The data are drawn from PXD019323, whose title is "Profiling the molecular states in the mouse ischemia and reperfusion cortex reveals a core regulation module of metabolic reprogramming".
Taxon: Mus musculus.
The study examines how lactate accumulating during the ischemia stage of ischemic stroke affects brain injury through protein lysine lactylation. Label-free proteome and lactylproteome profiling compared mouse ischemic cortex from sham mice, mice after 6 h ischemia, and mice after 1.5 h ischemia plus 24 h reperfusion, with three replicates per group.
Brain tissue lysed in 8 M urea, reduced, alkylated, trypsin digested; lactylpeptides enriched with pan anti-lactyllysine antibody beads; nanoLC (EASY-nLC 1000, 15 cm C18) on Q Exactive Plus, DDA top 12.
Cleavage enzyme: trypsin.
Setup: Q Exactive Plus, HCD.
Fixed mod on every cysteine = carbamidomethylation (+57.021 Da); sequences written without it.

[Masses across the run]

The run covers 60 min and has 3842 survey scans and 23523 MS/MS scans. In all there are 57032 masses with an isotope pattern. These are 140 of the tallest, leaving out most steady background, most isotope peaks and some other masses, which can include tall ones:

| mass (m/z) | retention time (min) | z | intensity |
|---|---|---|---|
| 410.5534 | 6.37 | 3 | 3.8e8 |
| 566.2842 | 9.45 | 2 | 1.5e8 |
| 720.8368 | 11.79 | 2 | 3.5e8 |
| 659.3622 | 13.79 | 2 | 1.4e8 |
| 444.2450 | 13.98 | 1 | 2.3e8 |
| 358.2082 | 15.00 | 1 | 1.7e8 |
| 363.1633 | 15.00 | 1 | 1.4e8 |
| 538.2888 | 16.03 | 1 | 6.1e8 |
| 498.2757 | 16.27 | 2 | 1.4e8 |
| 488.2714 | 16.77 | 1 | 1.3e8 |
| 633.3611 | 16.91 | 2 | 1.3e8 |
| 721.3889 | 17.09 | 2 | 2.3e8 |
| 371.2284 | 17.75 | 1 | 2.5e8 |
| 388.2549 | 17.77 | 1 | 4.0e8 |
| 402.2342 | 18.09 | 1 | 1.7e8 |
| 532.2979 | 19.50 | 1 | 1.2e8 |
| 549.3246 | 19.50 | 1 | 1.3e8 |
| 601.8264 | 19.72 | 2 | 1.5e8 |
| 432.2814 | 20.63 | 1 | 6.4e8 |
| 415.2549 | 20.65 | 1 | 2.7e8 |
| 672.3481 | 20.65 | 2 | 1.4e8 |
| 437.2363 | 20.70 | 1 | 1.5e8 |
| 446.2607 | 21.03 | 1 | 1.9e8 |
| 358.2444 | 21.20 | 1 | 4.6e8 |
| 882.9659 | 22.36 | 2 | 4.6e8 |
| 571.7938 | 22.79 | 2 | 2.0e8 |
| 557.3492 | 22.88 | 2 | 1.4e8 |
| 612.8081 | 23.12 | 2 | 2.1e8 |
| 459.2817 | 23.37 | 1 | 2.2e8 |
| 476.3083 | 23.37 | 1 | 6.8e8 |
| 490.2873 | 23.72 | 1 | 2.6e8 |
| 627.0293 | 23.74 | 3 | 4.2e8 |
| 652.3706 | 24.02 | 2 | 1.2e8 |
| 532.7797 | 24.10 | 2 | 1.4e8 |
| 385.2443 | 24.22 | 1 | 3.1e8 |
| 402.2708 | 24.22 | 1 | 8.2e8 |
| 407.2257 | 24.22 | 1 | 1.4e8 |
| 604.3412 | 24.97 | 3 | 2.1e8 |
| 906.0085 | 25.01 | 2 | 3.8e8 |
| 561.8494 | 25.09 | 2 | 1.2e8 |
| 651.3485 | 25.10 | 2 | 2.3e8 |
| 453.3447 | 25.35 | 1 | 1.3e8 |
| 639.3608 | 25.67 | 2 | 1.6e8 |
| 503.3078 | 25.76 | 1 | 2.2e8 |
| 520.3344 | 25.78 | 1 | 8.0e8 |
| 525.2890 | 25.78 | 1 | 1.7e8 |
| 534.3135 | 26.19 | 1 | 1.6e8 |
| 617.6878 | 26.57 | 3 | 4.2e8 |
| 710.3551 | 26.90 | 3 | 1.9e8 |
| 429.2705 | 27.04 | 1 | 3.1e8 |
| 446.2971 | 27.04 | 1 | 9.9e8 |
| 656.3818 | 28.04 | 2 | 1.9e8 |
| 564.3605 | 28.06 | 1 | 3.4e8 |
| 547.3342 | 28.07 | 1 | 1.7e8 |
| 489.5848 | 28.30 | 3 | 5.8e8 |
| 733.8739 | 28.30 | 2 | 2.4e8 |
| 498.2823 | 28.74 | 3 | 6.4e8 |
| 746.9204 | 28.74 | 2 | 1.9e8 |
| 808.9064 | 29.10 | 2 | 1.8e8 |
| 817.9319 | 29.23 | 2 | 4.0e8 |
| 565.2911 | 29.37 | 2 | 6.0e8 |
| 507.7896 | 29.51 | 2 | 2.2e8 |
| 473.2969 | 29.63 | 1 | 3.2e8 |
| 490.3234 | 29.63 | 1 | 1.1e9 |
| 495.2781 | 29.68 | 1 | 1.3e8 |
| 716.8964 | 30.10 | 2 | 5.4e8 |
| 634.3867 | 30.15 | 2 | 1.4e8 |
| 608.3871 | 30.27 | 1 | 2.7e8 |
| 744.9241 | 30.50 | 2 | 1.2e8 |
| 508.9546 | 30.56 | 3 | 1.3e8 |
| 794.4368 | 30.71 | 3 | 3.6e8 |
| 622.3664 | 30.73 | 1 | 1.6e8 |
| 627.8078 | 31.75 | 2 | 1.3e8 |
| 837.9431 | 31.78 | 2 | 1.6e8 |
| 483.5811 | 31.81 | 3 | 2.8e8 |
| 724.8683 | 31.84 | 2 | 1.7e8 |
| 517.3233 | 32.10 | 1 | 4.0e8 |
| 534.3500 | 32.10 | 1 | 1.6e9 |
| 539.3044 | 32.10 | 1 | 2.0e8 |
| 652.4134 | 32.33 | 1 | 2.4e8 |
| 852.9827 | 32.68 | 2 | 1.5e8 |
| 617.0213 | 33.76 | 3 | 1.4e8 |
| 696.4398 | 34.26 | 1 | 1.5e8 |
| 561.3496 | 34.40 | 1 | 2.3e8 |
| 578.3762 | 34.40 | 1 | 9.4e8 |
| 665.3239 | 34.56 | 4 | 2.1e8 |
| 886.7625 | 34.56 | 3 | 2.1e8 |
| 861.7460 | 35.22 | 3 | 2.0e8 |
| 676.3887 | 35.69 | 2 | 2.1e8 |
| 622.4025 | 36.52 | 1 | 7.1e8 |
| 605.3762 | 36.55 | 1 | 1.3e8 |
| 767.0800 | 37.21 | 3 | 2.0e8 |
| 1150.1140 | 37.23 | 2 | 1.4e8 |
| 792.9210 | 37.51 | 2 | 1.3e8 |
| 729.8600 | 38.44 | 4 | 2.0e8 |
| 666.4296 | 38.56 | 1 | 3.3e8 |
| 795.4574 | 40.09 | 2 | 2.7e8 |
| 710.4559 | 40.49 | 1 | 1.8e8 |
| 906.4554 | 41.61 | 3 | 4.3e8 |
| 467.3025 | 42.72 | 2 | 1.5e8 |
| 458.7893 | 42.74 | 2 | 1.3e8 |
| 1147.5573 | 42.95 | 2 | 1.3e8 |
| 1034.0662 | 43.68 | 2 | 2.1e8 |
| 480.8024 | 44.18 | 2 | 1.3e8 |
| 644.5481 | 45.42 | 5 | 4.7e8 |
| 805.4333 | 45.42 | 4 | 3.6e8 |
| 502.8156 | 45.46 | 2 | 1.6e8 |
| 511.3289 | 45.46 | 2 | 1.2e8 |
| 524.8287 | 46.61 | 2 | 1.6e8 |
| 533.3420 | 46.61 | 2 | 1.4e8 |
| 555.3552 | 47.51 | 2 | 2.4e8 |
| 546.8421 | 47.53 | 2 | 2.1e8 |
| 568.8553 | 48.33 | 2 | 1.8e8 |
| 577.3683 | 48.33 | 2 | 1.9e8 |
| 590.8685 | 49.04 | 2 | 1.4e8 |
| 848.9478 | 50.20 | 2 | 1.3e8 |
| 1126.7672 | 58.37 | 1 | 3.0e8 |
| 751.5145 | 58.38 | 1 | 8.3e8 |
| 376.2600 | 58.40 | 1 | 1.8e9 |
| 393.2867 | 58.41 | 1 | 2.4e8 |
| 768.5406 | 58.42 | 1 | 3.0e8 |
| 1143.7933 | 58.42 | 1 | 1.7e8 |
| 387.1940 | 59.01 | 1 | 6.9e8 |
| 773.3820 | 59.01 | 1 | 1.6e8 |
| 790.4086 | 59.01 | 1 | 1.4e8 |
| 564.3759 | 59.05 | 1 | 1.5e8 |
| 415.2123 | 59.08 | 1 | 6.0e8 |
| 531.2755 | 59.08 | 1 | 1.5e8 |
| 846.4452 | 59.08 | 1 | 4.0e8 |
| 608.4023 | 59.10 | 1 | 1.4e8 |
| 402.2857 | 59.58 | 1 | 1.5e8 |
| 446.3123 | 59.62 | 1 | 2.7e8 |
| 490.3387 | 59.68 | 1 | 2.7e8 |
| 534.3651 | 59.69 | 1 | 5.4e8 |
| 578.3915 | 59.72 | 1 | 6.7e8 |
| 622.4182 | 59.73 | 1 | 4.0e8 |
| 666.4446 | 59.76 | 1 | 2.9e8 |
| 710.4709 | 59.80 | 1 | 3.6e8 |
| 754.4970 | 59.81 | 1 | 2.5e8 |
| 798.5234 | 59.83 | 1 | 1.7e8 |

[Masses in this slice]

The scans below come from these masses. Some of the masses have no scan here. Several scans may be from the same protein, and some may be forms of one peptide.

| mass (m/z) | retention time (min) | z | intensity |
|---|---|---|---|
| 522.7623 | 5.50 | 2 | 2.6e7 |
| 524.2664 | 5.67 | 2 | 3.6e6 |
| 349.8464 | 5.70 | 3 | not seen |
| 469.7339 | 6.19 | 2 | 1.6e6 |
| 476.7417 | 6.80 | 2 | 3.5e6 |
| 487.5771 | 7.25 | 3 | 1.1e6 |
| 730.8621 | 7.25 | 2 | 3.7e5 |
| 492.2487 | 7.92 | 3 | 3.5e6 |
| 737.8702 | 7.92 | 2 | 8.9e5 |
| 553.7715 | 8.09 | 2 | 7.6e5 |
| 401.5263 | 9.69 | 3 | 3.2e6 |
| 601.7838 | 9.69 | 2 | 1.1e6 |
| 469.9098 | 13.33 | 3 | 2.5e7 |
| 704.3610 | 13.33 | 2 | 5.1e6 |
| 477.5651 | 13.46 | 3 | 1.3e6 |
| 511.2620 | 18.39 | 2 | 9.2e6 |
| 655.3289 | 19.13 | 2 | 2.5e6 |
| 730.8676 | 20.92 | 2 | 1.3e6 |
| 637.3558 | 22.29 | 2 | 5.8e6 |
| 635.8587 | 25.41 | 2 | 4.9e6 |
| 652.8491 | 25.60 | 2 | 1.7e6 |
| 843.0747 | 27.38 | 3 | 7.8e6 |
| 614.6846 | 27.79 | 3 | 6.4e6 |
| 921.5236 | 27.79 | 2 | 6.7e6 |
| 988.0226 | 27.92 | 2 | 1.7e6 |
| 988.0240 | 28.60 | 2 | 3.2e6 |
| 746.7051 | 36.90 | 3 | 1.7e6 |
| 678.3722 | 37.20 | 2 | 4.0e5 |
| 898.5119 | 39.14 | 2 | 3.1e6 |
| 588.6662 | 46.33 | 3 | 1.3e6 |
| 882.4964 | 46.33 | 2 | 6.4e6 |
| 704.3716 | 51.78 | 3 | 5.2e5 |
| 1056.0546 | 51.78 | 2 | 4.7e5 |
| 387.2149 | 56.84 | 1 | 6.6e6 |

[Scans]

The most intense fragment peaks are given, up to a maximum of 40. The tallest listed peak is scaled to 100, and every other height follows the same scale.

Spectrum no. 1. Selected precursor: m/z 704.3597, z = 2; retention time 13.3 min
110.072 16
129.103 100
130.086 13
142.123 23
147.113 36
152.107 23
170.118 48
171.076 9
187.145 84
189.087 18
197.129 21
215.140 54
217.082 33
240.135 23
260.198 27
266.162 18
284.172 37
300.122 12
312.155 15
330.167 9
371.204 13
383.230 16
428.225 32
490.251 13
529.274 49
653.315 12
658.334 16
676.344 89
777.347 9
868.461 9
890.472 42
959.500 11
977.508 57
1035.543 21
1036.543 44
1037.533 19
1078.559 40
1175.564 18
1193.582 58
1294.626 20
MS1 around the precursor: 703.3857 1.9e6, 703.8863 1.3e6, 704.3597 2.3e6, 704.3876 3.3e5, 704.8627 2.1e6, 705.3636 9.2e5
Top hit: LTDTSK(hib)FTGSHK
Confidence in the match: probable, 90%
Source protein: Tubulin polymerization-promoting protein (Tppp, Q7TQD2)
Identified fragments: H immonium 110.072, y1-H2O+ 129.103, y1-NH3+ 130.086, y1+ 147.113, internal TS-H2O 171.076, a2+ 187.145, internal TS 189.087, b2-H2O+ 197.129, b2+ 215.140, internal TD 217.082, y2-H2O+ 266.162, y2+ 284.172, b3-H2O+ 312.155, b3+ 330.167, y3+ 371.204, y4+ 428.225, y5+ 529.274, y6-H2O+ 658.334, y6+ 676.344, y7+ 890.472, y8-H2O+ 959.500, y8+ 977.508, y9+ 1078.559, y10-H2O+ 1175.564, y10+ 1193.582, y11+ 1294.626

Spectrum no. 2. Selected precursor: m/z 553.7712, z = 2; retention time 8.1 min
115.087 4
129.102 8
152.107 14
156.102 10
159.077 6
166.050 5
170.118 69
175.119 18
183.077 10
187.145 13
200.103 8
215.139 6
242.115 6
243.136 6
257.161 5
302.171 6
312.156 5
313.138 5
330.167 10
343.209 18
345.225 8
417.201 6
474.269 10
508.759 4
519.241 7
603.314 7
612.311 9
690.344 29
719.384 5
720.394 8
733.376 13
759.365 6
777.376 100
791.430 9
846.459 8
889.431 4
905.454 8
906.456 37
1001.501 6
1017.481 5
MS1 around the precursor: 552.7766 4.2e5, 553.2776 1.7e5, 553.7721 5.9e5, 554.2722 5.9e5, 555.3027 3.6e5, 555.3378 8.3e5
Top hit: DK(hib)SSEEAVR
Confidence in the match: probable, 90%
Source protein: Tubulin polymerization-promoting protein (Tppp, Q7TQD2)
Identified fragments: y1+ 175.119, y2-NH3+ 257.161, a2+ 302.171, b2-H2O+ 312.156, b2-NH3+ 313.138, b2+ 330.167, y3+ 345.225, b3+ 417.201, y4+ 474.269, y5+ 603.314, y6+ 690.344, y7-H2O+ 759.365, y7+ 777.376

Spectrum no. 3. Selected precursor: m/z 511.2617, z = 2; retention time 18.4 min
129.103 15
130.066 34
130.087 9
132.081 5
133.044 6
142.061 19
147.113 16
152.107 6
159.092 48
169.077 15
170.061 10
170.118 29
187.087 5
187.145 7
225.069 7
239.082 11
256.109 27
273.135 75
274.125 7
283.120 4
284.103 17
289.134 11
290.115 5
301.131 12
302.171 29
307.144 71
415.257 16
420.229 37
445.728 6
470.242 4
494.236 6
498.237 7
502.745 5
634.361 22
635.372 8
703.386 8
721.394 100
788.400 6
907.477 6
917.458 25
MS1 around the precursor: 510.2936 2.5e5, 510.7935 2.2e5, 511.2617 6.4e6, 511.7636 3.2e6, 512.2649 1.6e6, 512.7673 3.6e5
Top hit: NWSK(hib)LCK
Confidence in the match: probable, 90%
Source protein: Tubulin polymerization-promoting protein (Tppp, Q7TQD2)
Identified fragments: y1-H2O+ 129.103, y1-NH3+ 130.087, C(cam) immonium 133.044, y1+ 147.113, W immonium 159.092, a2+ 273.135, internal LC 274.125, b2-H2O+ 283.120, b2-NH3+ 284.103, y2-H2O+ 289.134, y2-NH3+ 290.115, b2+ 301.131, internal SK(hib) 302.171, y2+ 307.144, internal SK(hib)L 415.257, y3+ 420.229, y6-NH3++ 445.728, precursor-NH3++ 502.745, y4+ 634.361, y5-H2O+ 703.386, y5+ 721.394, y6+ 907.477

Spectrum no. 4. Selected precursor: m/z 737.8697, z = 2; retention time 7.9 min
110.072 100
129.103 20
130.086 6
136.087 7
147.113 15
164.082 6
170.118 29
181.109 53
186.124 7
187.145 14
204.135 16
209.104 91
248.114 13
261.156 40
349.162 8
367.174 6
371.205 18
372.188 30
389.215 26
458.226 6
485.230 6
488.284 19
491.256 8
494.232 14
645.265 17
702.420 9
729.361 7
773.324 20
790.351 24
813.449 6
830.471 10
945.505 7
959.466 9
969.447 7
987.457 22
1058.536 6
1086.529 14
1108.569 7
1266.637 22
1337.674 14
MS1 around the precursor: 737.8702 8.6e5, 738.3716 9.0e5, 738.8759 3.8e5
Top hit: HAGTYDQK(hib)VQGGK
Confidence in the match: probable, 90%
Source protein: Tubulin polymerization-promoting protein (Tppp, Q7TQD2)
Identified fragments: H immonium 110.072, y1-H2O+ 129.103, y1-NH3+ 130.086, y1+ 147.113, a2+ 181.109, y2-H2O+ 186.124, y2+ 204.135, b2+ 209.104, b3-H2O+ 248.114, y3+ 261.156, b4-H2O+ 349.162, b4+ 367.174, y4-H2O+ 371.205, y4-NH3+ 372.188, y4+ 389.215, internal DQK(hib) 458.226, b8-H2O++ 485.230, y5+ 488.284, b8++ 494.232, b6+ 645.265, y6+ 702.420, precursor-NH3++ 729.361, b7+ 773.324, y7-NH3+ 813.449, y7+ 830.471, y8+ 945.505, a8+ 959.466, b8-H2O+ 969.447, b8+ 987.457, a9+ 1058.536, b9+ 1086.529, y9+ 1108.569, y11+ 1266.637, y12+ 1337.674

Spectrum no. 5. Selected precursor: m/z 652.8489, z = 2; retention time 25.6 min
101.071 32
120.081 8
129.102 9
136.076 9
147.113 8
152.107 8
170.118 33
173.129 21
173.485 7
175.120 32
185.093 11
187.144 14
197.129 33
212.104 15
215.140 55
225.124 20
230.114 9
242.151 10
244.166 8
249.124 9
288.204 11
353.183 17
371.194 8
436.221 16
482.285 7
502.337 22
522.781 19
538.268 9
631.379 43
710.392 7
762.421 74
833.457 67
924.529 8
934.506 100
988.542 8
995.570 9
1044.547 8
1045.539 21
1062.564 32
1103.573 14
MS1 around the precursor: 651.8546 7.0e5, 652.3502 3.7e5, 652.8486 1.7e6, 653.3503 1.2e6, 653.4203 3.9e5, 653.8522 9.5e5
Top hit: ELQTAMEK(hib)LR
Confidence in the match: probable, 90%
Source protein: MAGUK p55 subfamily member 2 (Mpp2, Q9WV34)
Identified fragments: Q immonium 101.071, y1+ 175.120, internal QT-H2O 212.104, a2+ 215.140, b2-H2O+ 225.124, internal QT 230.114, internal LQ 242.151, y2+ 288.204, b3-H2O+ 353.183, b3+ 371.194, y3+ 502.337, y8-H2O++ 522.781, y4+ 631.379, y5+ 762.421, y6+ 833.457, y7+ 934.506, y8-H2O+ 1044.547, y8-NH3+ 1045.539, y8+ 1062.564

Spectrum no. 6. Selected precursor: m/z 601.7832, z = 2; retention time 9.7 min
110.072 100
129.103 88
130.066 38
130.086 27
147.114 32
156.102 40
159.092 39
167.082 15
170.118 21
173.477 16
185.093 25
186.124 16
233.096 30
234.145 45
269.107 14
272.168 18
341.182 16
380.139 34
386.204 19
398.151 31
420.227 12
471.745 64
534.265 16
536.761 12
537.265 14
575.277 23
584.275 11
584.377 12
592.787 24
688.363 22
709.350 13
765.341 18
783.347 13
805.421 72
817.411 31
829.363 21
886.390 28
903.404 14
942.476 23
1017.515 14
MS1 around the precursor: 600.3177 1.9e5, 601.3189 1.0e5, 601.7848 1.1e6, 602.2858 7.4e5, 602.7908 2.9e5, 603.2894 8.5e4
Top hit: EMHGK(hib)NWSK
Confidence in the match: probable, 90%
Source protein: Tubulin polymerization-promoting protein (Tppp, Q7TQD2)
Identified fragments: H immonium 110.072, y1-H2O+ 129.103, y1-NH3+ 130.086, y1+ 147.114, W immonium 159.092, a2+ 233.096, y2+ 234.145, internal MH 269.107, b3-H2O+ 380.139, internal GK(hib)N 386.204, b3+ 398.151, y3+ 420.227, y7++ 471.745, y4+ 534.265, y8++ 537.265, precursor-H2O++ 592.787, b6-H2O+ 765.341, b6+ 783.347, y6+ 805.421, y7+ 942.476

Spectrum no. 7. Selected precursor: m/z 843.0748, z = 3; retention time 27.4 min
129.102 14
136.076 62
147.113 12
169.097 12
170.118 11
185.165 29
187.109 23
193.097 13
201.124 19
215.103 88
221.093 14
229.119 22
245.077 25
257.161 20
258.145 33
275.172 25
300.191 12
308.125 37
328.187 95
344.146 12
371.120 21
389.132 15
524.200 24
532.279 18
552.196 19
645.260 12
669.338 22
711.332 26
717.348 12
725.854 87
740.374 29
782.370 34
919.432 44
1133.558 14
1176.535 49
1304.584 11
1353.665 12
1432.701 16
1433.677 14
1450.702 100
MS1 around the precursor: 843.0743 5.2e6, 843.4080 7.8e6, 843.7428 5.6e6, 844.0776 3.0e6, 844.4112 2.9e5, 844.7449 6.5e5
Top hit: VDLVDESGYVPGYK(hib)HAGTYDQK
Confidence in the match: uncertain, 40%
Source protein: Tubulin polymerization-promoting protein (Tppp, Q7TQD2), if the peptide is right
Identified fragments: y1-H2O+ 129.102, Y immonium 136.076, y1+ 147.113, a2+ 187.109, internal GY-CO 193.097, internal DL-CO 201.124, b2+ 215.103, internal GY 221.093, internal DL 229.119, internal DE 245.077, y2-H2O+ 257.161, y2-NH3+ 258.145, y2+ 275.172, a3+ 300.191, internal SGY 308.125, b3+ 328.187, internal VDE 344.146, internal DESG 389.132, internal PGYK(hib) 532.279, internal PGYK(hib)H 669.338, y6+ 711.332, y12++ 725.854, internal PGYK(hib)HA 740.374, y7+ 782.370, y8+ 919.432, y9+ 1133.558, y12-H2O+ 1432.701, y12-NH3+ 1433.677, y12+ 1450.702

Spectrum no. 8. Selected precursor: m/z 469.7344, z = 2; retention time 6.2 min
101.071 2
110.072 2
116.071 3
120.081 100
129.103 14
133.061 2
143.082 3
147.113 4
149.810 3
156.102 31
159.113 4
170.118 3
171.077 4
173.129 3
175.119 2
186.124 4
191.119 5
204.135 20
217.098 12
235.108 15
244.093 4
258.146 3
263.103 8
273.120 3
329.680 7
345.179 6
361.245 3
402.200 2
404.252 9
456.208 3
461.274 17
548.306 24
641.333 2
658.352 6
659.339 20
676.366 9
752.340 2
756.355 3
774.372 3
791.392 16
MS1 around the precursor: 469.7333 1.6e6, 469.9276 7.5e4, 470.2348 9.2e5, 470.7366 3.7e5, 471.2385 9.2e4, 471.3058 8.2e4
Top hit: FDQSGK(lac)GK
Confidence in the match: probable, 90%
Source protein: Tubulin polymerization-promoting protein (Tppp, Q7TQD2)
Identified fragments: Q immonium 101.071, F immonium 120.081, y1-H2O+ 129.103, y1+ 147.113, y2-H2O+ 186.124, y2+ 204.135, a2+ 235.108, internal DQ 244.093, internal GK(lac) 258.146, b2+ 263.103, internal QSG 273.120, y6-H2O++ 329.680, internal SGK(lac) 345.179, internal SGK(lac)G 402.200, y3+ 404.252, y4+ 461.274, y5+ 548.306, y6-H2O+ 658.352, y6-NH3+ 659.339, y6+ 676.366, y7-NH3+ 774.372, y7+ 791.392

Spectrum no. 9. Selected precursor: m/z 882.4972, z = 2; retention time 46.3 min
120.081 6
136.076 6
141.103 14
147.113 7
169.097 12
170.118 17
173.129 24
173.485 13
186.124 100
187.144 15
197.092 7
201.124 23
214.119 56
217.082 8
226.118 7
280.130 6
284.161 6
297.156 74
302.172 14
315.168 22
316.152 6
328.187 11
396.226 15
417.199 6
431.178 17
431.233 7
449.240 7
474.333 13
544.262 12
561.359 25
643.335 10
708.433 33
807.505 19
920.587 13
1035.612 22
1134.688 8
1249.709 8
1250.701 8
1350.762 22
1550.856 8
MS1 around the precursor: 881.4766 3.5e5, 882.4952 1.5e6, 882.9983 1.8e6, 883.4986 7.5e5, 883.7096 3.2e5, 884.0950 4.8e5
Top hit: NVTVTDVDIVFSK(hib)IK
Confidence in the match: probable, 90%
Source protein: Tubulin polymerization-promoting protein (Tppp, Q7TQD2)
Identified fragments: F immonium 120.081, y1+ 147.113, internal VT-CO 173.129, a2+ 186.124, b2-NH3+ 197.092, internal VT 201.124, b2+ 214.119, internal TD 217.082, internal SK(hib)-H2O 284.161, b3-H2O+ 297.156, internal SK(hib) 302.172, b3+ 315.168, internal VTD 316.152, internal VDI 328.187, b4-H2O+ 396.226, internal TVTD 417.199, internal TDVD 431.178, internal FSK(hib)-H2O 431.233, internal FSK(hib) 449.240, y3+ 474.333, y4+ 561.359, y5+ 708.433, y6+ 807.505, y7+ 920.587, y8+ 1035.612, y9+ 1134.688, y10+ 1249.709, y11+ 1350.762, y13+ 1550.856

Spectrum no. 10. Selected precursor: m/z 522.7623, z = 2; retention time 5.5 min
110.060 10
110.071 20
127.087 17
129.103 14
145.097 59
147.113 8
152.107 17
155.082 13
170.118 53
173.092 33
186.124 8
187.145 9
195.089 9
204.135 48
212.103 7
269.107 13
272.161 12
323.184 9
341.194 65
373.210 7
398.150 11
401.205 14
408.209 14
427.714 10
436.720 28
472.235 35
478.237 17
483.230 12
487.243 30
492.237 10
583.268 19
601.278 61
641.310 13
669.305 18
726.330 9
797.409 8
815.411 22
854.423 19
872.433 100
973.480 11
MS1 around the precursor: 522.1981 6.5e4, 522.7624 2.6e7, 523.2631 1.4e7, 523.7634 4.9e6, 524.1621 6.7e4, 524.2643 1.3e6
Top hit: ATGK(hib)EMHGK
Confidence in the match: probable, 90%
Source protein: Tubulin polymerization-promoting protein (Tppp, Q7TQD2)
Identified fragments: H immonium 110.071, y1-H2O+ 129.103, a2+ 145.097, y1+ 147.113, b2-H2O+ 155.082, b2+ 173.092, y2-H2O+ 186.124, internal HG 195.089, y2+ 204.135, b3-H2O+ 212.103, internal MH 269.107, internal GK(hib) 272.161, y3-H2O+ 323.184, y3+ 341.194, internal TGK(hib) 373.210, internal EMH 398.150, internal GK(hib)E 401.205, y6++ 408.209, y7-H2O++ 427.714, y7++ 436.720, y4+ 472.235, y8-H2O++ 478.237, y8++ 487.243, y5-H2O+ 583.268, y5+ 601.278, y6+ 815.411, y7-H2O+ 854.423, y7+ 872.433, y8+ 973.480

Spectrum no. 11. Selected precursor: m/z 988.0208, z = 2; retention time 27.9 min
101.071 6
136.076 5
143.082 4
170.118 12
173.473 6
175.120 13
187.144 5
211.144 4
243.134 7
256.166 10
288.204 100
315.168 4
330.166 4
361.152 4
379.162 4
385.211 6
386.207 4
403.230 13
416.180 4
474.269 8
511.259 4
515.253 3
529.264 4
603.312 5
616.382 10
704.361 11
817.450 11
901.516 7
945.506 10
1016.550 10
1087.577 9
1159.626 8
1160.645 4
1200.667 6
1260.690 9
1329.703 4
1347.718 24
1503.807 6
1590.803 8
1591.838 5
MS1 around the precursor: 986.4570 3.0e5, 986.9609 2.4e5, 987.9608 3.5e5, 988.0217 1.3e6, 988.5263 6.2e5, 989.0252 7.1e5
Top hit: AALESGVSTK(hib)QLTEADLR
Confidence in the match: probable, 90%
Source protein: MAGUK p55 subfamily member 2 (Mpp2, Q9WV34)
Identified fragments: Q immonium 101.071, b2+ 143.082, y1+ 175.120, internal LE 243.134, b3+ 256.166, y2+ 288.204, internal LES 330.166, b4+ 385.211, y3-NH3+ 386.207, y3+ 403.230, y4+ 474.269, b6-H2O+ 511.259, b6+ 529.264, y5+ 603.312, y6+ 704.361, y7+ 817.450, y8+ 945.506, y9+ 1159.626, y10+ 1260.690, y11-H2O+ 1329.703, y11+ 1347.718, y13+ 1503.807

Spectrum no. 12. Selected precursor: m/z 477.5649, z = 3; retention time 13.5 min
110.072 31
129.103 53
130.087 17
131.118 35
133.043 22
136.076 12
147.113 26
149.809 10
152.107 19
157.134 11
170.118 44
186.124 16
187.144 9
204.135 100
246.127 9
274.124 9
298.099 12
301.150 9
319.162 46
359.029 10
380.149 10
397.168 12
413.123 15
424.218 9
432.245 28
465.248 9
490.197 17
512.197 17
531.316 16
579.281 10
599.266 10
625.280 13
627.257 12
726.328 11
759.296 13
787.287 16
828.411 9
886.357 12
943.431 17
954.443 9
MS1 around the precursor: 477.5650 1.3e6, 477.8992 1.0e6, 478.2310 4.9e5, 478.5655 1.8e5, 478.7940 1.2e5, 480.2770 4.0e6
Top hit: LCK(hib)DCHVIDGK
Confidence in the match: probable, 90%
Source protein: Tubulin polymerization-promoting protein (Tppp, Q7TQD2)
Identified fragments: H immonium 110.072, y1-H2O+ 129.103, y1-NH3+ 130.087, C(cam) immonium 133.043, y1+ 147.113, y2-H2O+ 186.124, y2+ 204.135, a2+ 246.127, b2+ 274.124, internal CH 298.099, y3-H2O+ 301.150, y3+ 319.162, internal CHV 397.168, internal DCH 413.123, y4+ 432.245, internal HVID 465.248, internal CK(hib)D 490.197, internal DCHV 512.197, y5+ 531.316, y9++ 579.281, internal K(hib)DCH 627.257, y7+ 828.411, y8+ 943.431

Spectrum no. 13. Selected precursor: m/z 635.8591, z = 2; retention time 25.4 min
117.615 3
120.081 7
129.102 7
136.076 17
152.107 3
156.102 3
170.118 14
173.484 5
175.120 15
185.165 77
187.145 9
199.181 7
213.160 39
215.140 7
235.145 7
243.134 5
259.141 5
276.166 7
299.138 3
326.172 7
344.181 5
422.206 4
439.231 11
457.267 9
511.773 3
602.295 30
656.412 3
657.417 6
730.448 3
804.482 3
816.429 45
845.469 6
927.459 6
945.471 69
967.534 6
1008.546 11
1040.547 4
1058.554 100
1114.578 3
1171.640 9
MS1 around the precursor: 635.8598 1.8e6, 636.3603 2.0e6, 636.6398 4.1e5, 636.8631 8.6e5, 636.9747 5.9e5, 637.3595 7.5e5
Top hit: VIIEK(hib)YYTR
Confidence in the match: probable, 90%
Source protein: Small ribosomal subunit protein eS17 (Rps17, P63276)
Identified fragments: Y immonium 136.076, y1+ 175.120, a2+ 185.165, b2+ 213.160, internal IE-CO 215.140, internal IE 243.134, y2-NH3+ 259.141, y2+ 276.166, internal EK(hib)-H2O 326.172, internal EK(hib) 344.181, y3-NH3+ 422.206, y3+ 439.231, internal IEK(hib) 457.267, y4+ 602.295, y5+ 816.429, y6-H2O+ 927.459, y6+ 945.471, y7-H2O+ 1040.547, y7+ 1058.554, y8+ 1171.640

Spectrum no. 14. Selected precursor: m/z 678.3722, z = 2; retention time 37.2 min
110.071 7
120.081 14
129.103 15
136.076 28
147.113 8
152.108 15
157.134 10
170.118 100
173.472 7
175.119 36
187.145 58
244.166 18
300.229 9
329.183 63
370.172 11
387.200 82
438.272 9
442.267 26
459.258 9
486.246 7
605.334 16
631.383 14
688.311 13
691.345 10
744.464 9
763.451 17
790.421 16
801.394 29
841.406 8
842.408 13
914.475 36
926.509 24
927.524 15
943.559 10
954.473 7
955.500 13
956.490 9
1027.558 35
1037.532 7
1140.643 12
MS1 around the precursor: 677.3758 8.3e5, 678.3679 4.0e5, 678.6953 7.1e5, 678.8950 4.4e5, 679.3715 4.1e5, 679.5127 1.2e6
Top hit: NK(hib)LILWDPDR
Confidence in the match: probable, 90%
Source protein: MAGUK p55 subfamily member 2 (Mpp2, Q9WV34)
Identified fragments: y1+ 175.119, b2+ 329.183, y3-NH3+ 370.172, y3+ 387.200, b3+ 442.267, y5+ 688.311, y6+ 801.394, y7+ 914.475, y8+ 1027.558

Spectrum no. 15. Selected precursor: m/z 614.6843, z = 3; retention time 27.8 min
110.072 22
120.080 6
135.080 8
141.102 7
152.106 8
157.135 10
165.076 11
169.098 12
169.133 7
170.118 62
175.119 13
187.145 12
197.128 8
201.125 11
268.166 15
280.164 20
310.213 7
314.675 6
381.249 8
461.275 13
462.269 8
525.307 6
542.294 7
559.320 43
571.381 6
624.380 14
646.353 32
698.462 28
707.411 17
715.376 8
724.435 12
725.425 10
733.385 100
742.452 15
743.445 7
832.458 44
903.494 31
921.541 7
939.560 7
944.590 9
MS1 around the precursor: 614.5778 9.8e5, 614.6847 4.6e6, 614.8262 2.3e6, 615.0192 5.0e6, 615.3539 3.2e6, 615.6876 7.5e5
Top hit: APVISGVTK(hib)AVSSPTVSR
Confidence in the match: probable, 90%
Source protein: Tubulin polymerization-promoting protein (Tppp, Q7TQD2)
Identified fragments: a2+ 141.102, b2+ 169.098, internal PV-CO 169.133, y1+ 175.119, internal PV 197.128, internal IS 201.125, b3+ 268.166, y5++ 280.164, internal PVI 310.213, y6-H2O++ 314.675, b4+ 381.249, b9-H2O++ 461.275, y4+ 462.269, b6+ 525.307, y5-NH3+ 542.294, y5+ 559.320, b7+ 624.380, y6+ 646.353, b8-H2O+ 707.411, y7-H2O+ 715.376, b8+ 725.425, y7+ 733.385, y8+ 832.458, y9+ 903.494, b9-H2O+ 921.541, b9+ 939.560

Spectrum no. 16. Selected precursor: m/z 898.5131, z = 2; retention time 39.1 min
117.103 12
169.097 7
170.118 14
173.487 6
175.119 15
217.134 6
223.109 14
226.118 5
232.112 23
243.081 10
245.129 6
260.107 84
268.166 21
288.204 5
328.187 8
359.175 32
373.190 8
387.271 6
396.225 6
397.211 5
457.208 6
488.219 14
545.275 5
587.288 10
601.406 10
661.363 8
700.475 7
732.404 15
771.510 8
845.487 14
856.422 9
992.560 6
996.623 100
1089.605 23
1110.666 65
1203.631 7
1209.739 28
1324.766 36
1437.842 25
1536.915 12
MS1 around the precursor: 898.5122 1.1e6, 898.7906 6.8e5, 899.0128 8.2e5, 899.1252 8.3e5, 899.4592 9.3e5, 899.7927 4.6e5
Top hit: VCVLDVNPQAVK(hib)VLR
Confidence in the match: probable, 90%
Source protein: MAGUK p55 subfamily member 2 (Mpp2, Q9WV34)
Identified fragments: y1+ 175.119, internal PQ 226.118, a2+ 232.112, b2+ 260.107, y2+ 288.204, internal VLD 328.187, b3+ 359.175, internal CVL 373.190, y3+ 387.271, internal PQAV 396.225, internal CVLD 488.219, b5+ 587.288, y4+ 601.406, y5+ 700.475, y6+ 771.510, y8+ 996.623, y9+ 1110.666, y10+ 1209.739, y11+ 1324.766, y12+ 1437.842, y13+ 1536.915

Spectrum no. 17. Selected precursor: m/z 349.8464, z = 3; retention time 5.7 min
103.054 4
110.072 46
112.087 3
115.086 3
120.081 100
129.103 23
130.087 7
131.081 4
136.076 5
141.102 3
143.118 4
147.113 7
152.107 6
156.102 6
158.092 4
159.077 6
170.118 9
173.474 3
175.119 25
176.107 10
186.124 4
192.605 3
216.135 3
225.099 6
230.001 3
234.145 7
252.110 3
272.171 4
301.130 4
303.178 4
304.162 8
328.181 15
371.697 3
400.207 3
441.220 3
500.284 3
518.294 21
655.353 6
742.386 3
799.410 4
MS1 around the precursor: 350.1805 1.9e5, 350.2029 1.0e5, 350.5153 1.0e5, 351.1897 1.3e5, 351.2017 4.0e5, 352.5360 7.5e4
Top hit: FTGSHK(hib)ER
Confidence in the match: probable, 90%
Source protein: Tubulin polymerization-promoting protein (Tppp, Q7TQD2)
Identified fragments: H immonium 110.072, R-NH3 immonium 112.087, F immonium 120.081, internal TG-CO 131.081, y1-NH3+ 158.092, internal TG 159.077, y1+ 175.119, internal SH 225.099, y2+ 304.162, y4++ 328.181, y5++ 371.697, y6++ 400.207, y3-H2O+ 500.284, y3+ 518.294, y4+ 655.353, y5+ 742.386, y6+ 799.410

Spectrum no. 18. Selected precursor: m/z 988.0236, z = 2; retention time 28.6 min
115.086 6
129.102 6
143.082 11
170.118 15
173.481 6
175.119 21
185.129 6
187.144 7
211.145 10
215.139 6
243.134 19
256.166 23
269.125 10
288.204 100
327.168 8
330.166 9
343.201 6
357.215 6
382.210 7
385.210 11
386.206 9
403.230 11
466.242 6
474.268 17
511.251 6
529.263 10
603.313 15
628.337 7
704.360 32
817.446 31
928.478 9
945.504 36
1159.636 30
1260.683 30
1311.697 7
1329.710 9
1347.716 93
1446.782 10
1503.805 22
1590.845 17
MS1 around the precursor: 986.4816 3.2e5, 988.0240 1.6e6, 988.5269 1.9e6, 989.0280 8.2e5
The same precursor as scan 11. The peaks in common include that scan's y5+, y6+, y7+, y8+, y9+, y10+, y11+ and y13+.
Top hit: AALESGVSTK(hib)QLTEADLR
Confidence in the match: probable, 90%
Source protein: MAGUK p55 subfamily member 2 (Mpp2, Q9WV34)
Identified fragments: a2+ 115.086, b2+ 143.082, y1+ 175.119, internal AL 185.129, internal LT-CO 187.144, internal LT 215.139, internal LE 243.134, b3+ 256.166, y2+ 288.204, internal LES 330.166, internal K(hib)Q 343.201, a4+ 357.215, b4+ 385.210, y3-NH3+ 386.206, y3+ 403.230, y4+ 474.268, b6-H2O+ 511.251, b6+ 529.263, y5+ 603.313, b7+ 628.337, y6+ 704.360, y7+ 817.446, y8-NH3+ 928.478, y8+ 945.504, y9+ 1159.636, y10+ 1260.683, y11-H2O+ 1329.710, y11+ 1347.716, y12+ 1446.782, y13+ 1503.805, y14+ 1590.845

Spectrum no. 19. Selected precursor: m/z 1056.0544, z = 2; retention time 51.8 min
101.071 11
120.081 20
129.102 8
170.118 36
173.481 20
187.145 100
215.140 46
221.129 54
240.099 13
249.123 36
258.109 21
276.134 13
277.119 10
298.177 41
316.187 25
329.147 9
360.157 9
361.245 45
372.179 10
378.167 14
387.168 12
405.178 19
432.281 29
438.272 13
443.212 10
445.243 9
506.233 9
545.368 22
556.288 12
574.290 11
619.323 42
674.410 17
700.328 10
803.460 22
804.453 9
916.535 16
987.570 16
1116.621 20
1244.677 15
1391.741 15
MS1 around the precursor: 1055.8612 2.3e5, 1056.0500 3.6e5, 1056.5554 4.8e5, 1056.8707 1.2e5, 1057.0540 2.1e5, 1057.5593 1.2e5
Top hit: TITFEQFQEALEELAK(hib)K
Confidence in the match: probable, 90%
Source protein: Tubulin polymerization-promoting protein (Tppp, Q7TQD2)
Identified fragments: Q immonium 101.071, F immonium 120.081, y1-H2O+ 129.102, a2+ 187.145, b2+ 215.140, internal TF-CO 221.129, internal EQ-H2O 240.099, internal TF 249.123, internal EQ 258.109, internal QF 276.134, internal FE 277.119, b3-H2O+ 298.177, b3+ 316.187, internal QEA 329.147, internal TFE-H2O 360.157, y2+ 361.245, internal LEE 372.179, internal TFE 378.167, internal FEQ-H2O 387.168, internal FEQ 405.178, y3+ 432.281, internal EALE 443.212, b4-H2O+ 445.243, y4+ 545.368, b5-H2O+ 574.290, y5+ 674.410, y6+ 803.460, y7+ 916.535, y8+ 987.570, y9+ 1116.621, y10+ 1244.677, y11+ 1391.741

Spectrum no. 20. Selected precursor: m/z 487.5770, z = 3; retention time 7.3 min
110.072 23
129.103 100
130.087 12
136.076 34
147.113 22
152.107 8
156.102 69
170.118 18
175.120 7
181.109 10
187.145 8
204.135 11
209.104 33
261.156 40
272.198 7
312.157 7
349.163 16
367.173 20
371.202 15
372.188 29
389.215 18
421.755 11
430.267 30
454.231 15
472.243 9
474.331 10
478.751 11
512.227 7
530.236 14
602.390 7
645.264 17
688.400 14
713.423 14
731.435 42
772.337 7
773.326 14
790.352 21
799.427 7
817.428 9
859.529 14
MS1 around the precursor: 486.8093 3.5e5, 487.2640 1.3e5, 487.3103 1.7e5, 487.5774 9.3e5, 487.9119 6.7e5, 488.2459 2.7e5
Relative to scan 4, the neutral mass is about 14.02 Da lighter. The peaks in common include scan 4's b2+, b4+, b6+, b7+, y1+, y2+, y3+ and y4+. Shifted by that mass: that scan's y6+ to 688.400.
Top hit: HAGTYDQK(lac)VQGGK
Confidence in the match: probable, 90%
Source protein: Tubulin polymerization-promoting protein (Tppp, Q7TQD2)
Identified fragments: H immonium 110.072, y1-H2O+ 129.103, y1-NH3+ 130.087, Y immonium 136.076, y1+ 147.113, a2+ 181.109, y2+ 204.135, b2+ 209.104, y3+ 261.156, b4-H2O+ 349.163, b4+ 367.173, y4-H2O+ 371.202, y4-NH3+ 372.188, y4+ 389.215, b5-H2O+ 512.227, b5+ 530.236, b6+ 645.264, y6+ 688.400, b7+ 773.326, y7-NH3+ 799.427

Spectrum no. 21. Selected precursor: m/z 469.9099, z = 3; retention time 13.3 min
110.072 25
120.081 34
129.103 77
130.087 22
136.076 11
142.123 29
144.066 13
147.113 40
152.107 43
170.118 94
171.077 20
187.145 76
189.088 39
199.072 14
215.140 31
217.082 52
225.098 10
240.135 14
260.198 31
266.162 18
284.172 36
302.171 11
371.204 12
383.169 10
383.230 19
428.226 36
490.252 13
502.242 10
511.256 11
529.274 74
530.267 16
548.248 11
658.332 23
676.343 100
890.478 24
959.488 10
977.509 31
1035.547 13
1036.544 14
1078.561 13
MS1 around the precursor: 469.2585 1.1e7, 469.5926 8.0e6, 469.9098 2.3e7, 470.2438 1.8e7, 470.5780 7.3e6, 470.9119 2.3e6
Same neutral mass as scan 1, at another charge and at about the same time. Shared peaks include that scan's y2+, y3+, y4+, y5+, y6+, y7+, y8+ and y9+.
Top hit: LTDTSK(hib)FTGSHK
Confidence in the match: probable, 90%
Source protein: Tubulin polymerization-promoting protein (Tppp, Q7TQD2)
Identified fragments: H immonium 110.072, F immonium 120.081, y1-H2O+ 129.103, y1-NH3+ 130.087, y1+ 147.113, internal TS-H2O 171.077, a2+ 187.145, internal TS 189.088, internal TD-H2O 199.072, b2+ 215.140, internal TD 217.082, internal SH 225.098, y2-H2O+ 266.162, y2+ 284.172, a3+ 302.171, y3+ 371.204, internal TGSH 383.169, y4+ 428.226, y5+ 529.274, y6-H2O+ 658.332, y6+ 676.343, y7+ 890.478, y8-H2O+ 959.488, y8+ 977.509, y9+ 1078.561

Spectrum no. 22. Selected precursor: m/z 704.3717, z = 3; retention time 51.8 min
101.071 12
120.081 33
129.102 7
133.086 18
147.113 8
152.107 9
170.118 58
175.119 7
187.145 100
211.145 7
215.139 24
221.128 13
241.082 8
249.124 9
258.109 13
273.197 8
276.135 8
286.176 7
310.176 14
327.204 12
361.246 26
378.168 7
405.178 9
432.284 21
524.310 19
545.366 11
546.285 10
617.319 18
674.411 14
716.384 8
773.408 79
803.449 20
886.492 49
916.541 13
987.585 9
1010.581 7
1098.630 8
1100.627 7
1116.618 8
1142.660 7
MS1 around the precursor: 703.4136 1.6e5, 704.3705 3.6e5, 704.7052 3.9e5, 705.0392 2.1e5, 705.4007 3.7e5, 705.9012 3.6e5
Same neutral mass as scan 19, in a different charge state and at about the same time. Shared peaks include that scan's y2+, y3+, y4+, y5+, y6+, y7+, y8+ and y9+.
Top hit: TITFEQFQEALEELAK(hib)K
Confidence in the match: probable, 90%
Source protein: Tubulin polymerization-promoting protein (Tppp, Q7TQD2)
Identified fragments: Q immonium 101.071, F immonium 120.081, y1-H2O+ 129.102, y1+ 147.113, a2+ 187.145, b2+ 215.139, y2+ 361.246, internal TFE 378.168, internal FEQ 405.178, y3+ 432.284, y4+ 545.366, y5+ 674.411, y6+ 803.449, y7+ 916.541, y8+ 987.585, y9+ 1116.618

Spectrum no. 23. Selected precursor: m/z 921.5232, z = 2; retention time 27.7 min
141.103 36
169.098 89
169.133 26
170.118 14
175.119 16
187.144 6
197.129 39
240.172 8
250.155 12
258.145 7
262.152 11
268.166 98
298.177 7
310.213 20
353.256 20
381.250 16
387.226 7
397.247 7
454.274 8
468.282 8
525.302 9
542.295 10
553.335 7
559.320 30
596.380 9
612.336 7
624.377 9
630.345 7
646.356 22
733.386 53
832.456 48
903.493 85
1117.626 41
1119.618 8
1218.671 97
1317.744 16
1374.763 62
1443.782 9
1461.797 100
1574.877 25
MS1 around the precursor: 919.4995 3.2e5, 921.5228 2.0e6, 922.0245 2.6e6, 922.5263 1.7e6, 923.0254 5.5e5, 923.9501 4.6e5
Same neutral mass as scan 15, in a different charge state and at about the same time. Recurring here: that scan's b6+, b7+, y1+, y5+, y6+, y7+, y8+ and y9+.
Top hit: APVISGVTK(hib)AVSSPTVSR
Confidence in the match: probable, 90%
Source protein: Tubulin polymerization-promoting protein (Tppp, Q7TQD2)
Identified fragments: a2+ 141.103, b2+ 169.098, internal PV-CO 169.133, y1+ 175.119, internal PV 197.129, a3+ 240.172, b3-H2O+ 250.155, internal ISG 258.145, y2+ 262.152, b3+ 268.166, internal PTV 298.177, internal PVI 310.213, a4+ 353.256, b4+ 381.250, internal TK(hib)A 387.226, internal PVIS 397.247, b5+ 468.282, b6+ 525.302, y5-NH3+ 542.295, internal PVISGV 553.335, y5+ 559.320, a7+ 596.380, b7+ 624.377, y6+ 646.356, y7+ 733.386, y8+ 832.456, y9+ 903.493, y10+ 1117.626, y11+ 1218.671, y12+ 1317.744, y13+ 1374.763, y14-H2O+ 1443.782, y14+ 1461.797, y15+ 1574.877

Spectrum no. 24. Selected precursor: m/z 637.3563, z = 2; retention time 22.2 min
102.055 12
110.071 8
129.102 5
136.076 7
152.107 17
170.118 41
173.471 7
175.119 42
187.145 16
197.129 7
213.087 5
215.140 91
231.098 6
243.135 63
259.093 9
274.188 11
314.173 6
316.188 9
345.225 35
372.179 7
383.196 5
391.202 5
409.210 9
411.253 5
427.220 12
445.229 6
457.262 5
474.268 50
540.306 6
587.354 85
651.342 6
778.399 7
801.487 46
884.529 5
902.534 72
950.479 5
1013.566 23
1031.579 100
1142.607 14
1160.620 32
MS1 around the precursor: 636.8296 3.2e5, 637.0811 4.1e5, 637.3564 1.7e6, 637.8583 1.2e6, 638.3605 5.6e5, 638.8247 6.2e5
Top hit: LEETK(hib)LEAVR
Confidence in the match: probable, 90%
Source protein: MAGUK p55 subfamily member 2 (Mpp2, Q9WV34)
Identified fragments: E immonium 102.055, y1+ 175.119, internal ET-H2O 213.087, a2+ 215.140, internal ET 231.098, b2+ 243.135, internal EE 259.093, y2+ 274.188, internal LEA 314.173, internal TK(hib) 316.188, y3+ 345.225, b3+ 372.179, internal ETK(hib)-H2O 427.220, internal ETK(hib) 445.229, y4+ 474.268, y5+ 587.354, y6+ 801.487, y7-H2O+ 884.529, y7+ 902.534, y8-H2O+ 1013.566, y8+ 1031.579, y9-H2O+ 1142.607, y9+ 1160.620

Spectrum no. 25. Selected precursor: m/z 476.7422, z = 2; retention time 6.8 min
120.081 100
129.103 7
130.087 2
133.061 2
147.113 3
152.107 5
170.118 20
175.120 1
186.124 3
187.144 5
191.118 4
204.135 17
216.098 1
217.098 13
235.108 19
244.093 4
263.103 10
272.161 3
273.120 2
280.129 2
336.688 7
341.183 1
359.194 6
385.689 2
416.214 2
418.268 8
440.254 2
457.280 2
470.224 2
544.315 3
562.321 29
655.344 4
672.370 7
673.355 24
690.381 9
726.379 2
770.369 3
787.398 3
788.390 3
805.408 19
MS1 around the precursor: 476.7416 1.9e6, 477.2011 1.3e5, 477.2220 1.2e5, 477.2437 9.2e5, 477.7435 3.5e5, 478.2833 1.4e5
Relative to scan 8, this peptide measures about 14.02 Da heavier. The peaks in common include that scan's b2+, y1+ and y2+. Shifted by that mass: that scan's y3+ to 418.268, y5+ to 562.321, y6+ to 690.381, y7+ to 805.408.
Top hit: FDQSGK(hib)GK
Confidence in the match: probable, 90%
Source protein: Tubulin polymerization-promoting protein (Tppp, Q7TQD2)
Identified fragments: F immonium 120.081, y1-H2O+ 129.103, y1-NH3+ 130.087, y1+ 147.113, y2-H2O+ 186.124, y2+ 204.135, internal QS 216.098, a2+ 235.108, internal DQ 244.093, b2+ 263.103, internal GK(hib) 272.161, internal QSG 273.120, y6-H2O++ 336.688, internal SGK(hib)-H2O 341.183, internal SGK(hib) 359.194, internal SGK(hib)G 416.214, y3+ 418.268, y4-H2O+ 457.280, y5-H2O+ 544.315, y5+ 562.321, y6-H2O+ 672.370, y6-NH3+ 673.355, y6+ 690.381, y7-H2O+ 787.398, y7+ 805.408

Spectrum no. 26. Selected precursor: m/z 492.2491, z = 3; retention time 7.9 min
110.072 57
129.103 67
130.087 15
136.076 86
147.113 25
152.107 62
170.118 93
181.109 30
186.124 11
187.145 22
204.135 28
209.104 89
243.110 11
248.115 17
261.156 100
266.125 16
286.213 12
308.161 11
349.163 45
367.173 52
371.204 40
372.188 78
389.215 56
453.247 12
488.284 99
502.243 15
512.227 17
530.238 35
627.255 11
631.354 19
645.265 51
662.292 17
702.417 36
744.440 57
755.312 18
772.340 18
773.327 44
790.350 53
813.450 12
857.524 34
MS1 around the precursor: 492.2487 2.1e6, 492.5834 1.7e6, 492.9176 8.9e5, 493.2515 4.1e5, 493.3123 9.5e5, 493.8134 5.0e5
The same neutral mass as scan 4, in a different charge state and at about the same time. The peaks in common include that scan's b6+, b7+, y1+, y2+, y3+, y4+, y5+ and y6+.
Top hit: HAGTYDQK(hib)VQGGK
Confidence in the match: probable, 90%
Source protein: Tubulin polymerization-promoting protein (Tppp, Q7TQD2)
Identified fragments: H immonium 110.072, y1-H2O+ 129.103, y1-NH3+ 130.087, Y immonium 136.076, y1+ 147.113, a2+ 181.109, y2-H2O+ 186.124, y2+ 204.135, b2+ 209.104, internal QGG 243.110, b3-H2O+ 248.115, y3+ 261.156, b3+ 266.125, b4-H2O+ 349.163, b4+ 367.173, y4-H2O+ 371.204, y4-NH3+ 372.188, y4+ 389.215, y5+ 488.284, a5+ 502.243, b5-H2O+ 512.227, b5+ 530.238, b6-H2O+ 627.255, b6+ 645.265, y6+ 702.417, b7-H2O+ 755.312, b7+ 773.327, y7-NH3+ 813.450

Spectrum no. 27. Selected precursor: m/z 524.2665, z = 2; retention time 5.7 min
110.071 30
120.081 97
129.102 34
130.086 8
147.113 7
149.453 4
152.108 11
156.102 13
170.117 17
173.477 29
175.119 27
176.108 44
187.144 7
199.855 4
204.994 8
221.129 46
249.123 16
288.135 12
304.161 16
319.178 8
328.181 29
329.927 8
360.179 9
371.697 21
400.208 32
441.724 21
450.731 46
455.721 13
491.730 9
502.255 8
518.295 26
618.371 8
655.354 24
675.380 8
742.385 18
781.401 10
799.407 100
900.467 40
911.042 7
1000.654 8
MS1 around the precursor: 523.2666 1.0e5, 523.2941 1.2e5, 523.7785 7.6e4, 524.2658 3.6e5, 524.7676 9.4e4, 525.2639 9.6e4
Same neutral mass as scan 17, in a different charge state and at about the same time. Recurring here: scan 17's y2+, y3+, y4+, y4++, y5+, y5++, y6+ and y6++.
Top hit: FTGSHK(hib)ER
Confidence in the match: probable, 90%
Source protein: Tubulin polymerization-promoting protein (Tppp, Q7TQD2)
Identified fragments: H immonium 110.071, F immonium 120.081, y1+ 175.119, a2+ 221.129, b2+ 249.123, b3-H2O+ 288.135, y2+ 304.161, y4-H2O++ 319.178, y4++ 328.181, y5++ 371.697, y6++ 400.208, y7-H2O++ 441.724, y7++ 450.731, y3+ 518.295, y4+ 655.354, y5+ 742.385, y6-H2O+ 781.401, y6+ 799.407

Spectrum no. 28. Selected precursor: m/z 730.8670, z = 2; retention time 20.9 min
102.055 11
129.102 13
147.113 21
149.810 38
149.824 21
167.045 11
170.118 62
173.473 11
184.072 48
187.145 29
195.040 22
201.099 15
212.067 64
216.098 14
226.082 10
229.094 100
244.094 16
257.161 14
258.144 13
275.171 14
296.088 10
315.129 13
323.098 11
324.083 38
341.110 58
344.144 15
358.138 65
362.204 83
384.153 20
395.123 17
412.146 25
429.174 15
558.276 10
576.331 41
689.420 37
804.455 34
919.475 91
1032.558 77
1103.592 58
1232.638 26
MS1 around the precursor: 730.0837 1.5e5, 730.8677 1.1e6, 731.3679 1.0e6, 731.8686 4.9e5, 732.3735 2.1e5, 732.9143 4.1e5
Top hit: NNEALDDLK(hib)SQK
Confidence in the match: probable, 90%
Source protein: Endoplasmic reticulum junction formation protein lunapark (Lnpk, Q7TQ95)
Identified fragments: E immonium 102.055, y1-H2O+ 129.102, y1+ 147.113, a2+ 201.099, b2-NH3+ 212.067, internal SQ 216.098, internal NE-H2O 226.082, b2+ 229.094, internal NE 244.094, y2-H2O+ 257.161, y2-NH3+ 258.144, y2+ 275.171, internal NEA 315.129, b3-NH3+ 341.110, internal LDD 344.144, b3+ 358.138, y3+ 362.204, b4-NH3+ 412.146, b4+ 429.174, internal DDLK(hib) 558.276, y4+ 576.331, y5+ 689.420, y6+ 804.455, y7+ 919.475, y8+ 1032.558, y9+ 1103.592, y10+ 1232.638

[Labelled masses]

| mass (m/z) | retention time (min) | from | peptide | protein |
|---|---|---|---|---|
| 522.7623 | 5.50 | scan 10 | ATGK(hib)EMHGK | Tppp |
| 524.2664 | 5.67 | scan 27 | FTGSHK(hib)ER | Tppp |
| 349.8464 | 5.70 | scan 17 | FTGSHK(hib)ER | Tppp |
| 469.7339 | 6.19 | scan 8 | FDQSGK(lac)GK | Tppp |
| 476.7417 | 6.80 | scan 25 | FDQSGK(hib)GK | Tppp |
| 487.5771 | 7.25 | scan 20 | HAGTYDQK(lac)VQGGK | Tppp |
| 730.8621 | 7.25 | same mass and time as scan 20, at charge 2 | HAGTYDQK(lac)VQGGK | Tppp |
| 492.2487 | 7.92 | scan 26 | HAGTYDQK(hib)VQGGK | Tppp |
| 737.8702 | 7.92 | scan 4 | HAGTYDQK(hib)VQGGK | Tppp |
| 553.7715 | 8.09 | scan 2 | DK(hib)SSEEAVR | Tppp |
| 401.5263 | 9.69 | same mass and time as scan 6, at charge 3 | EMHGK(hib)NWSK | Tppp |
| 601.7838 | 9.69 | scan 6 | EMHGK(hib)NWSK | Tppp |
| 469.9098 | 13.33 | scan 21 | LTDTSK(hib)FTGSHK | Tppp |
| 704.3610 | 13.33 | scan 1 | LTDTSK(hib)FTGSHK | Tppp |
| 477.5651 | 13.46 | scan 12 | LCK(hib)DCHVIDGK | Tppp |
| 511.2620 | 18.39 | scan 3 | NWSK(hib)LCK | Tppp |
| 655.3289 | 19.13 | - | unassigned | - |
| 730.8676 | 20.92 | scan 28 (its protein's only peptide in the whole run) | NNEALDDLK(hib)SQK | Lnpk (rests on one peptide) |
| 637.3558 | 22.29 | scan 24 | LEETK(hib)LEAVR | Mpp2 |
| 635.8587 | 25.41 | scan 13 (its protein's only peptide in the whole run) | VIIEK(hib)YYTR | Rps17 (rests on one peptide) |
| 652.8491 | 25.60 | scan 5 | ELQTAMEK(hib)LR | Mpp2 |
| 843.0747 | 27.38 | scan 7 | VDLVDESGYVPGYK(hib)HAGTYDQK (only a guess) | Tppp, if the peptide is right |
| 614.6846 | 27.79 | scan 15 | APVISGVTK(hib)AVSSPTVSR | Tppp |
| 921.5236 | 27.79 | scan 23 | APVISGVTK(hib)AVSSPTVSR | Tppp |
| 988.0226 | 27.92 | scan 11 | AALESGVSTK(hib)QLTEADLR | Mpp2 |
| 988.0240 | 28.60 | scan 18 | AALESGVSTK(hib)QLTEADLR | Mpp2 |
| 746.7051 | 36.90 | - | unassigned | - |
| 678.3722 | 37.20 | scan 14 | NK(hib)LILWDPDR | Mpp2 |
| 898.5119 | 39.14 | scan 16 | VCVLDVNPQAVK(hib)VLR | Mpp2 |
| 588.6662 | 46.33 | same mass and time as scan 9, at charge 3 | NVTVTDVDIVFSK(hib)IK | Tppp |
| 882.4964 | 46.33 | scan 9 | NVTVTDVDIVFSK(hib)IK | Tppp |
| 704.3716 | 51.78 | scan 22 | TITFEQFQEALEELAK(hib)K | Tppp |
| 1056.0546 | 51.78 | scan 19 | TITFEQFQEALEELAK(hib)K | Tppp |
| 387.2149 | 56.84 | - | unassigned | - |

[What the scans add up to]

- Scans 1, 2, 3, 4, 6, 8, 9, 10, 12, 15, 17, 19, 20, 21, 22, 23, 25, 26 and 27: 12 peptides of Tubulin polymerization-promoting protein (Tppp, Q7TQD2). These scans cover residues 65-103, 109-125, 129-137, 147-186 and 206-218 of its 218 residues. Scan 7 may belong here too.
- Scans 5, 11, 14, 16, 18 and 24: 5 peptides of MAGUK p55 subfamily member 2 (Mpp2, Q9WV34). These scans cover residues 55-64, 368-377, 443-457, 482-499 and 531-540 of its 552 residues.